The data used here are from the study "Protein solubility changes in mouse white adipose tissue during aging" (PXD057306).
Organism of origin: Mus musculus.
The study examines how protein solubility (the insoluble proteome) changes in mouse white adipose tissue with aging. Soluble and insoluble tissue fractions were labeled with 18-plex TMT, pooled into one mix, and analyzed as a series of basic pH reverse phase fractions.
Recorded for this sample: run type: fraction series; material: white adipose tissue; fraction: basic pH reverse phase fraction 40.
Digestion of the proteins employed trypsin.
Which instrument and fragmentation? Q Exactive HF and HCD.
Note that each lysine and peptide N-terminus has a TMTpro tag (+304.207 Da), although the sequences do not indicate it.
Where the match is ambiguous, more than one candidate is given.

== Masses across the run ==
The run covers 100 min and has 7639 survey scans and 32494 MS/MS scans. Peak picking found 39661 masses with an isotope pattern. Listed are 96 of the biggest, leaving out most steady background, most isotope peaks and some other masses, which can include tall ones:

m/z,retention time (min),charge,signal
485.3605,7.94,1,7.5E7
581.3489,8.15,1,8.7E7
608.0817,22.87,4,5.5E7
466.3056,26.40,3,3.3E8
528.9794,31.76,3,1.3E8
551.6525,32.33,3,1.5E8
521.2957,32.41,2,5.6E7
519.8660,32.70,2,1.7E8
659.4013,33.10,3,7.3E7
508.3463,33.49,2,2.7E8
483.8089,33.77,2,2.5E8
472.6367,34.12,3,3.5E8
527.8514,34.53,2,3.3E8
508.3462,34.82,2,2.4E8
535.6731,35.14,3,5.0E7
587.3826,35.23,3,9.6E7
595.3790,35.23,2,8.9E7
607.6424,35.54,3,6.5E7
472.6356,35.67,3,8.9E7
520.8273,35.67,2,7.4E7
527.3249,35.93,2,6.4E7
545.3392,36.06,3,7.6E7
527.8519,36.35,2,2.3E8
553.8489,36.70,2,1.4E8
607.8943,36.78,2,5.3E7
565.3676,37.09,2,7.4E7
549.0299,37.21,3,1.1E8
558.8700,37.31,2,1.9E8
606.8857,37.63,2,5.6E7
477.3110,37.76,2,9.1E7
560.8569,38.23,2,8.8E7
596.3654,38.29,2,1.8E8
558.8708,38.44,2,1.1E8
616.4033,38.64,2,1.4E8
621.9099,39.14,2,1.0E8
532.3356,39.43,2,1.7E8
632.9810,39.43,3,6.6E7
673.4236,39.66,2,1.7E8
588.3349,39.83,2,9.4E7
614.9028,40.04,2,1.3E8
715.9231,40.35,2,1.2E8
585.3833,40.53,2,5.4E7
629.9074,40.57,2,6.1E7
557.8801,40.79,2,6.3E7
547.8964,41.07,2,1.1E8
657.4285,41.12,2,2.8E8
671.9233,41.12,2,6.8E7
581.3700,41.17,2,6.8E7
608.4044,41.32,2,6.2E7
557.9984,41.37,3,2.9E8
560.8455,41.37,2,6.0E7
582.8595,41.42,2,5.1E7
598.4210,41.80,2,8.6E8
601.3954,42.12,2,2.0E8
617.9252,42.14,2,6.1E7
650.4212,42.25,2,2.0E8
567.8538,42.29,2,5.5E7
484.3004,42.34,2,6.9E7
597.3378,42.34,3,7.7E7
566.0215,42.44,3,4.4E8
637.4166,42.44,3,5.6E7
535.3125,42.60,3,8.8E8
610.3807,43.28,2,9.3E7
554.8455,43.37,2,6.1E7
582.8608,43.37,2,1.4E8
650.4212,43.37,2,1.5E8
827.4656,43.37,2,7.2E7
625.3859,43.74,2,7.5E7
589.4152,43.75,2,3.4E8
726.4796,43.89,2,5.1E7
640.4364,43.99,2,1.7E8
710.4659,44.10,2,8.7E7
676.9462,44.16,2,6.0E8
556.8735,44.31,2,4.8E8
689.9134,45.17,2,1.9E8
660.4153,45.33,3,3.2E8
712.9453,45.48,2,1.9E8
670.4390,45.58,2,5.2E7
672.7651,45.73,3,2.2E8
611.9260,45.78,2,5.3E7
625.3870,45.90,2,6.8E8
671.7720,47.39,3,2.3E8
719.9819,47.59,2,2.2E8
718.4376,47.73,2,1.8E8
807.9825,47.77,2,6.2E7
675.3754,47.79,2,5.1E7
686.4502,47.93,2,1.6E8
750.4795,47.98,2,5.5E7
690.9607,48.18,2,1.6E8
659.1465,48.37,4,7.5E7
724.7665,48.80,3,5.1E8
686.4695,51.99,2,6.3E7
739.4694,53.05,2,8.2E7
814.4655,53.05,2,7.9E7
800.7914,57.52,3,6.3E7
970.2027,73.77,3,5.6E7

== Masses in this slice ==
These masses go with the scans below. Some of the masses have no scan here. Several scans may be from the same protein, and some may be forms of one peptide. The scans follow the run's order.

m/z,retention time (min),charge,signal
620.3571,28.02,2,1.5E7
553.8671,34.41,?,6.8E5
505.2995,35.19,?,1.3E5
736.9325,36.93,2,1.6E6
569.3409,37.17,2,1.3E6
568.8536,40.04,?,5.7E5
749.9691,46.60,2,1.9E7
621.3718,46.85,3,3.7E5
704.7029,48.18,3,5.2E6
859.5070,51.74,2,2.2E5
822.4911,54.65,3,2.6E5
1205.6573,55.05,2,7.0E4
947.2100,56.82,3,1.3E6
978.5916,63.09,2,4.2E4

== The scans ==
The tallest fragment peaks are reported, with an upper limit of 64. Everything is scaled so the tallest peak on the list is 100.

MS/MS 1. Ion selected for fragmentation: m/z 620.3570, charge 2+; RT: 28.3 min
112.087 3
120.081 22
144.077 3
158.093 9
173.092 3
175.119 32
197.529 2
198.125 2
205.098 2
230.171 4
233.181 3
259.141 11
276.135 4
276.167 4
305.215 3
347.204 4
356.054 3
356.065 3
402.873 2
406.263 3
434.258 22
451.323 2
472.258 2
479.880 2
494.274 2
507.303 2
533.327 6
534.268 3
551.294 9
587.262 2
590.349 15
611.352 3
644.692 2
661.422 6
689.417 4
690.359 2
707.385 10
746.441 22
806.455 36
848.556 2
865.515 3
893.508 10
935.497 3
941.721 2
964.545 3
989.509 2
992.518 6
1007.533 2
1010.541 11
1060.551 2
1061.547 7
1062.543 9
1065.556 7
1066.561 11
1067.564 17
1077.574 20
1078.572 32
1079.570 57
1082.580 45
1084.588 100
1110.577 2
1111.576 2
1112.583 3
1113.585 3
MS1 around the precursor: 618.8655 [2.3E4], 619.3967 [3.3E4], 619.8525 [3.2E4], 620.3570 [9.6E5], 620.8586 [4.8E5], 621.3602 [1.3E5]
Match: EVGVGFATR (99%)
Fragment assignments:
y1	175.119
y2	276.167
y3	347.204
y4	494.274
y5	551.294
y7	707.385
y8	806.455
b1	434.258
b2	533.327
b3	590.349
b4	689.417
b5	746.441
b6	893.508
b7	964.545
y1-NH3	158.093
y2-NH3	259.141
y5-NH3	534.268
y7-NH3	690.359
a1	406.263
a4	661.422
a6	865.515
p-H2O++	611.352
GFA internal	276.135
imm R-NH3	112.087
imm F	120.081
whole tag	305.215

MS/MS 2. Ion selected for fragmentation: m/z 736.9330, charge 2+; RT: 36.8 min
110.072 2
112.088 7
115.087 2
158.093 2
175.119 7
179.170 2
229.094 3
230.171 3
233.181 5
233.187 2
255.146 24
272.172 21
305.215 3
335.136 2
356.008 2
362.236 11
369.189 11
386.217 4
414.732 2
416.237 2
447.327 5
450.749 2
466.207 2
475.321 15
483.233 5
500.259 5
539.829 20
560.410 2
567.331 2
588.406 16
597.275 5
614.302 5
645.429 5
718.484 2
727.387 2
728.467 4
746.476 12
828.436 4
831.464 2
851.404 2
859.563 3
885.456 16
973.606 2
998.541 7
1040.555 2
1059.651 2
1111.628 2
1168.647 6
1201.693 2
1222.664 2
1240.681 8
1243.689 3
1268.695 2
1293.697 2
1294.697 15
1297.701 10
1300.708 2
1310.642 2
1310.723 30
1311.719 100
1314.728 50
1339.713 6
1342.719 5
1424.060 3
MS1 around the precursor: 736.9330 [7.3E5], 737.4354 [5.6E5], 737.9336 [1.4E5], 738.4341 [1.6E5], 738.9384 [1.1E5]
Match: GLLGTLNNNPR (99%)
Fragment assignments:
y1	175.119
y2	272.172
y3	386.217
y4	500.259
y5	614.302
y6	727.387
y7	828.436
y8	885.456
y9	998.541
y10	1111.628
b1	362.236
b2	475.321
b3	588.406
b4	645.429
b5	746.476
b6	859.563
b7	973.606
b9	1201.693
y1-NH3	158.093
y2-NH3	255.146
y3-NH3	369.189
y4-NH3	483.233
y5-NH3	597.275
b5-H2O	728.467
a2	447.327
a3	560.410
a5	718.484
imm R-NH3	112.088
whole tag	305.215

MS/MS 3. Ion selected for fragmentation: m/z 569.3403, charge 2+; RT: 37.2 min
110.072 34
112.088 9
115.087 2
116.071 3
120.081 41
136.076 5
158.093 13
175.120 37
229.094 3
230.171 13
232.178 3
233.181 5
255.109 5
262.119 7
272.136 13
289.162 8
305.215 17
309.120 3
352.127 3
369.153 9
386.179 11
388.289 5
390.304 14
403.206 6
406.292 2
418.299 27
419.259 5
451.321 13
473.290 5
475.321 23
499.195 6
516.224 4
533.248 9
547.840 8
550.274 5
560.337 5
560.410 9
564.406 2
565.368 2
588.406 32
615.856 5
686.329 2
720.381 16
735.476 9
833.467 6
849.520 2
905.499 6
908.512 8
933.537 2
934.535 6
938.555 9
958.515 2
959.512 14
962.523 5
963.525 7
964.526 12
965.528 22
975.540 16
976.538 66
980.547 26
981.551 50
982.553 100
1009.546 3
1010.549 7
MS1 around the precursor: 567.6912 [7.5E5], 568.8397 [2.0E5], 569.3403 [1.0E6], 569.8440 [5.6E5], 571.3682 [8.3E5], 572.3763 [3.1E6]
Match: IGLFNNR (99%)
Fragment assignments:
y1	175.120
y2	289.162
y3	403.206
y4	550.274
y6	720.381
b1	418.299
b2	475.321
b3	588.406
b4	735.476
b5	849.520
y1-NH3	158.093
y2-NH3	272.136
y3-NH3	386.179
y4-NH3	533.248
a1	390.304
a3	560.410
p-H2O++	560.337
imm R-NH3	112.088
imm F	120.081
whole tag	305.215

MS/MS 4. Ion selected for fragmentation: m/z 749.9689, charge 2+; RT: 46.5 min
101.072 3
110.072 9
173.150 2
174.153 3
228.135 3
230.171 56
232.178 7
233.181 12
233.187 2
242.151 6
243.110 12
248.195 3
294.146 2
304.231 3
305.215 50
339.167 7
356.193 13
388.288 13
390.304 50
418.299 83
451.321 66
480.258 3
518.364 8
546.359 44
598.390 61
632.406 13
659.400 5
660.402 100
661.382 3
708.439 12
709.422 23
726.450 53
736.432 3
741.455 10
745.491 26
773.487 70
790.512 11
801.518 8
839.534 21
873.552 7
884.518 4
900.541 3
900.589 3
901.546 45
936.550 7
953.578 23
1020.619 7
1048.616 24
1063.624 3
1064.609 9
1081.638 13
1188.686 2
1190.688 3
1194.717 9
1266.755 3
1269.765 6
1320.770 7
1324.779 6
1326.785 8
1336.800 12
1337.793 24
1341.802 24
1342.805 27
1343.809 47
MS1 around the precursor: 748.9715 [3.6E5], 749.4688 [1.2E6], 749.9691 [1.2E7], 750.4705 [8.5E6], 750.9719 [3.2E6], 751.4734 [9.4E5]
Match: LQNIQFK (99%)
Fragment assignments:
y1	451.321
y2	598.390
y3	726.450
y4	839.534
y5	953.578
y6	1081.638
b1	418.299
b2	546.359
b3	660.402
b4	773.487
b5	901.546
b6	1048.616
y3-H2O	708.439
y3-NH3	709.422
y5-NH3	936.550
y6-NH3	1064.609
b5-NH3	884.518
a1	390.304
a2	518.364
a3	632.406
a4	745.491
a5	873.552
a6	1020.619
p-NH3++	741.455
NI internal	228.135
IQ internal	242.151
QN internal	243.110
QNI internal	356.193
imm Q	101.072
whole tag	305.215

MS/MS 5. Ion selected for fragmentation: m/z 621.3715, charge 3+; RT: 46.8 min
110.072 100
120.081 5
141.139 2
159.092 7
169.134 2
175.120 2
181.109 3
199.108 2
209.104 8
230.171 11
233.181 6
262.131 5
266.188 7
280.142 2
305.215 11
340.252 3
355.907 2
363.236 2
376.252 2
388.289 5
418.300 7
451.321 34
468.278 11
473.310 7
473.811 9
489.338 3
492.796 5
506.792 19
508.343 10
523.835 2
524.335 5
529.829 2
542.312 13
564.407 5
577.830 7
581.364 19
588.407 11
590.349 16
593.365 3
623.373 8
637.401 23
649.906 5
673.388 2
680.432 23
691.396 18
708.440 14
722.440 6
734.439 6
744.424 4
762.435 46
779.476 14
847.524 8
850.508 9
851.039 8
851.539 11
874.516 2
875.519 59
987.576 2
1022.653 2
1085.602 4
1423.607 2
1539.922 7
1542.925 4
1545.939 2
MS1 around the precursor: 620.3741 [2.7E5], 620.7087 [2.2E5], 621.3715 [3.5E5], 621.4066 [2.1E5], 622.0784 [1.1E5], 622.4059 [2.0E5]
Match: LGDTALHAAAWK (90%)
Fragment assignments:
y1	451.321
y2	637.401
y3	708.440
y4	779.476
y5	850.508
y6	987.576
b1	418.300
b3	590.349
b4	691.396
b5	762.435
b6	875.519
b7++	506.792
b8++	542.312
b9++	577.830
b4-H2O	673.388
b5-H2O	744.424
a5	734.439
a6	847.524
HA-CO internal	181.109
HA internal	209.104
HAA internal	280.142
imm H	110.072
imm W	159.092
whole tag	305.215

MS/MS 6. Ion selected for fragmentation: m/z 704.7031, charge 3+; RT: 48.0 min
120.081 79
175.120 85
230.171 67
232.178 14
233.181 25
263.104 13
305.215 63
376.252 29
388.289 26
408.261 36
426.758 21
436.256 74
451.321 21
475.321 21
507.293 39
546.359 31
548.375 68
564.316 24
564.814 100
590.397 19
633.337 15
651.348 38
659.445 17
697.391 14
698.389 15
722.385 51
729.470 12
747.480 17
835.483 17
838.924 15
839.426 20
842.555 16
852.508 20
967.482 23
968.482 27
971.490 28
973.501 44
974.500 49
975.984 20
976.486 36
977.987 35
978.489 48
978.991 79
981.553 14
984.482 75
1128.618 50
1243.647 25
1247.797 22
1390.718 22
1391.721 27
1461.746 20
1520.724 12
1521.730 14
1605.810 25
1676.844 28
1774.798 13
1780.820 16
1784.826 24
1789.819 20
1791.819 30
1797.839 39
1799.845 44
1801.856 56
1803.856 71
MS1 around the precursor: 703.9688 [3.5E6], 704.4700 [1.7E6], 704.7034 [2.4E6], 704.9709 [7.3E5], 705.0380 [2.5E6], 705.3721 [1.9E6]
Match: MAGSAFDFENMKR (99%)
Fragment assignments:
y1	175.120
y4	852.508
y4++	426.758
y5	981.553
y6	1128.618
y6++	564.814
y7	1243.647
y8	1390.718
y9	1461.746
y11	1605.810
y12	1676.844
y12++	838.924
b1	436.256
b2	507.293
b3	564.316
b4	651.348
b5	722.385
b7	984.482
y2-NH3	590.397
y4-NH3	835.483
b4-H2O	633.337
a1	408.261
FD internal	263.104
imm F	120.081
whole tag	305.215
y12++ isotope	839.426
y8 isotope	1391.721

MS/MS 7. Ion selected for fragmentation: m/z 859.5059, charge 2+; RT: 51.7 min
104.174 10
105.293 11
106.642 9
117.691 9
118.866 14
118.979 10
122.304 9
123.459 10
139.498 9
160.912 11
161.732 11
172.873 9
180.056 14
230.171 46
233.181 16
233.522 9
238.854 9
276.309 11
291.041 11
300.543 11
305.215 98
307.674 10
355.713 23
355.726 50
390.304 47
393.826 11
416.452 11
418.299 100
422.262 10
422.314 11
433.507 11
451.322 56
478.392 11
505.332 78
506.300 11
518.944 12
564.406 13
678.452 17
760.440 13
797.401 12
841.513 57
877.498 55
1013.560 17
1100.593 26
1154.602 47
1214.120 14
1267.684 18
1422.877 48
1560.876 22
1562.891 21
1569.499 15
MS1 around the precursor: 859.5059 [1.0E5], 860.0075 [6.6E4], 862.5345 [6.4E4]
Match: LSISGDYNLK (99%)
Fragment assignments:
y1	451.322
y2	564.406
y3	678.452
y4	841.513
y6	1013.560
y7	1100.593
b1	418.299
b2	505.332
b6	877.498
b8	1154.602
b9	1267.684
a1	390.304
whole tag	305.215

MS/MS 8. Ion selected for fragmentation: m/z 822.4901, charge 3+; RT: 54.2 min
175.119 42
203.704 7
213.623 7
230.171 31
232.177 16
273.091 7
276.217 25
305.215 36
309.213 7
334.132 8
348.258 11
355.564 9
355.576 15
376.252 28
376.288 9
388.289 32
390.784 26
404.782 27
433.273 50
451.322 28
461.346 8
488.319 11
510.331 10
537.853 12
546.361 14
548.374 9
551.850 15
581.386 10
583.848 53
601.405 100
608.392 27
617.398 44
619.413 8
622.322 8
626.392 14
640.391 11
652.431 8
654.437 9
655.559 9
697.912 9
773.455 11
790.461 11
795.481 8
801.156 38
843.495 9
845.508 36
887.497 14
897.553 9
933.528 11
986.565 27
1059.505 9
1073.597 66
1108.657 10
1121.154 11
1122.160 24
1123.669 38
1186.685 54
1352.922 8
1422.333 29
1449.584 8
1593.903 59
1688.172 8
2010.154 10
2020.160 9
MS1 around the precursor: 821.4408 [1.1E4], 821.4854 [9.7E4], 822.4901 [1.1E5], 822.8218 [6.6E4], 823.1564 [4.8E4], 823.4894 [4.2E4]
Match: AKPNM(ox)IISVNGDLVTIR (99%)
Fragment assignments:
y1	175.119
y4	488.319
y5	601.405
y7	773.455
y8	887.497
y9	986.565
y10	1073.597
y11	1186.685
b1	376.252
b2++	404.782
b4++	510.331
b5++	583.848
b6++	640.391
y15-CH4SO	1593.903
a1	348.258
p-CH4SO+++	801.156
whole tag	305.215

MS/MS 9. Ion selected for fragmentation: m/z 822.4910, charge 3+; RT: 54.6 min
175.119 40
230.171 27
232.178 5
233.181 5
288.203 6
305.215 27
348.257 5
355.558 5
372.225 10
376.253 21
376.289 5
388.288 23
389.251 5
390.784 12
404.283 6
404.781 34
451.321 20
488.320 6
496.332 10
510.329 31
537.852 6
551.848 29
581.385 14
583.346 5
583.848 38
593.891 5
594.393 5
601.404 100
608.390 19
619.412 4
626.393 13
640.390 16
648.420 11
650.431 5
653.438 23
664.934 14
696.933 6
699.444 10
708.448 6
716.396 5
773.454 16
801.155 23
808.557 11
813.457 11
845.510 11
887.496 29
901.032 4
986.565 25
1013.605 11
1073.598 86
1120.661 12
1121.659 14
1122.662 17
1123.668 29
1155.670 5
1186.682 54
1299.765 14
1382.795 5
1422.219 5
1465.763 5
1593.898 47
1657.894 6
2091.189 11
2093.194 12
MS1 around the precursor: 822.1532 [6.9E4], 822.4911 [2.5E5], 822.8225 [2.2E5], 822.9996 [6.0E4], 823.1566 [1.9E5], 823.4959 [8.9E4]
The same precursor as scan 8 and at about the same time. The peaks in common include scan 8's y1, y4, y5, y7, y8, y9, y10 and y11.
Match: AKPNM(ox)IISVNGDLVTIR (99%)
Fragment assignments:
y1	175.119
y2	288.203
y3	389.251
y4	488.320
y5	601.404
y7	773.454
y8	887.496
y9	986.565
y10	1073.598
y11	1186.682
y12	1299.765
y15	1657.894
b1	376.253
b2	808.557
b2++	404.781
b4++	510.329
b5++	583.848
b6++	640.390
b7++	696.933
y3-NH3	372.225
y13-CH4SO	1382.795
y15-CH4SO	1593.898
a1	348.257
p-CH4SO+++	801.155
whole tag	305.215

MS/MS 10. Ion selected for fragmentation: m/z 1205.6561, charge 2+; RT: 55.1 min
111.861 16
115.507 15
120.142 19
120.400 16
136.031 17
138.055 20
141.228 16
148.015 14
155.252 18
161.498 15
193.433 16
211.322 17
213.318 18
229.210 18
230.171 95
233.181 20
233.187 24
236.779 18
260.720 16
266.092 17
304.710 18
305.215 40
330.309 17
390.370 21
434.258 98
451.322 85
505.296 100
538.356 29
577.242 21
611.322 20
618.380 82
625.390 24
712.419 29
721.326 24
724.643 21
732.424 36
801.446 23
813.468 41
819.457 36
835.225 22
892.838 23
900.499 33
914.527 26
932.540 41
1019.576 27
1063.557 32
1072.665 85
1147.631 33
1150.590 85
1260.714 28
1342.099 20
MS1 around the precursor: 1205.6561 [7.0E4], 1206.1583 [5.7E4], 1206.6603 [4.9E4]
Match: EALNSLSQLSYSTSSSK (99%)
Fragment assignments:
y1	451.322
y2	538.356
y3	625.390
y4	712.419
y5	813.468
y6	900.499
y7	1063.557
y8	1150.590
b1	434.258
b2	505.296
b3	618.380
b4	732.424
b5	819.457
b6	932.540
b7	1019.576
b8	1147.631
b9	1260.714
b5-H2O	801.446
b6-H2O	914.527
whole tag	305.215

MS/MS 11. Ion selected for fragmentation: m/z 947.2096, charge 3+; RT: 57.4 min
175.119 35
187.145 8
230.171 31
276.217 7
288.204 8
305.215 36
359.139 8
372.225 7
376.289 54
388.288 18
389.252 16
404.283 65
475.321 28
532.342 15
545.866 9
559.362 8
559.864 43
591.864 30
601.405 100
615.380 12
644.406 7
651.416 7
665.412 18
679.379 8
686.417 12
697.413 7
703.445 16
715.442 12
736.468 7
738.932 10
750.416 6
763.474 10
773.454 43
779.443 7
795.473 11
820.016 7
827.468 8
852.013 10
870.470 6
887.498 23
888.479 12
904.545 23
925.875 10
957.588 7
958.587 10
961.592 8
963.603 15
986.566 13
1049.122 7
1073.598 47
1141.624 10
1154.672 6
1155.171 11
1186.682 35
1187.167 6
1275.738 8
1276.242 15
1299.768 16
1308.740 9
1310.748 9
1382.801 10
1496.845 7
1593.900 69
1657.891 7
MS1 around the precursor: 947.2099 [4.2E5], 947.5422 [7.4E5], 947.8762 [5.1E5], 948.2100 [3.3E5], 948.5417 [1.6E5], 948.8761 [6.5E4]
Relative to scan 9, this peptide measures about 374.16 Da heavier. The peaks in common include scan 9's y5, y7, y8, y9, y10, y11, y12 and y15. Moved by the same mass, divided by the ion's charge: scan 9's b1 to 750.416 (b5 here), b2++ to 591.864 (b6++ here), b4++ to 697.413 (b8++ here), b6++ to 827.468 (b10++ here).
Match: VAGM(ox)AKPNM(ox)IISVNGDLVTIR (99%)
Fragment assignments:
y1	175.119
y2	288.204
y3	389.252
y5	601.405
y7	773.454
y8	887.498
y9	986.566
y10	1073.598
y11	1186.682
y12	1299.768
y15	1657.891
b1	404.283
b2	475.321
b3	532.342
b4	679.379
b5	750.416
b6++	591.864
b8++	697.413
b10++	827.468
y3-NH3	372.225
y8-NH3	870.470
y13-CH4SO	1382.801
y14-CH4SO	1496.845
y15-CH4SO	1593.900
b4-CH4SO	615.380
b5-CH4SO	686.417
a1	376.289
p-CH4SO+++	925.875
PNM(ox) internal	359.139
KPN internal	644.406
AKPN internal	715.442
whole tag	305.215

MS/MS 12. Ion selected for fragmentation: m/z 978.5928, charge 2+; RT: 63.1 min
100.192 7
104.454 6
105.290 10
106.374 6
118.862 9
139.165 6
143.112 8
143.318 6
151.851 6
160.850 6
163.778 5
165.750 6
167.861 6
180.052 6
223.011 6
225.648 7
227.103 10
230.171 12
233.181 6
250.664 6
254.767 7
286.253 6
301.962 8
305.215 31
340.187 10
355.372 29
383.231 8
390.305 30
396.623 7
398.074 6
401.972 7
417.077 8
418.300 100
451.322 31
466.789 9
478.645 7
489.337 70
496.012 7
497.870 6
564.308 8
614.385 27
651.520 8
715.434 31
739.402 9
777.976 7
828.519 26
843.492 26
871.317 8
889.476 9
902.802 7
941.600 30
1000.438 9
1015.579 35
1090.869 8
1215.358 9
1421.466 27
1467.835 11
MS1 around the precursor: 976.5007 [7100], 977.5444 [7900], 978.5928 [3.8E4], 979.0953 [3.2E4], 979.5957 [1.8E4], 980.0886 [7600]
Match: LAPEIITATQYK (99%)
Fragment assignments:
y1	451.322
y2	614.385
y4	843.492
y6	1015.579
y10	1467.835
b1	418.300
b2	489.337
b4	715.434
b5	828.519
b6	941.600
a1	390.305
PE internal	227.103
PEI internal	340.187
whole tag	305.215

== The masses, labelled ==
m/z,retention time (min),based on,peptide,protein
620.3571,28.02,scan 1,EVGVGFATR,Fabp4
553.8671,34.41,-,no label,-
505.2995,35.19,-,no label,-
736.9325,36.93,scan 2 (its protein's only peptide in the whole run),GLLGTLNNNPR,Susd2 (rests on one peptide)
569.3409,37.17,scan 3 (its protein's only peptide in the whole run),IGLFNNR,Gys2 (rests on one peptide)
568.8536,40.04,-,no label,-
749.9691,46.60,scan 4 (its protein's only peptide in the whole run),LQNIQFK,Acads (rests on one peptide)
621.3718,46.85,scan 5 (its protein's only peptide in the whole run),LGDTALHAAAWK,Ostf1 (rests on one peptide)
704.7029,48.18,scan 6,MAGSAFDFENMKR,Gdi1
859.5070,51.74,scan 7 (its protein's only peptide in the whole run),LSISGDYNLK,Serpina1b (rests on one peptide)
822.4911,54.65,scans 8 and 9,AKPNM(ox)IISVNGDLVTIR,Fabp4
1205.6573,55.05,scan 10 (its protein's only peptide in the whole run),EALNSLSQLSYSTSSSK,Rai14 (rests on one peptide)
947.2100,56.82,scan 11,VAGM(ox)AKPNM(ox)IISVNGDLVTIR,Fabp4
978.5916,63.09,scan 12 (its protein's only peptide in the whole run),LAPEIITATQYK,Peak1 (rests on one peptide)

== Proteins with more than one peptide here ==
- Scans 1, 8, 9 and 11: 3 peptides of Fatty acid-binding protein, adipocyte (Fabp4, P04117). These scans cover residues 23-31 and 33-53 of its 132 residues.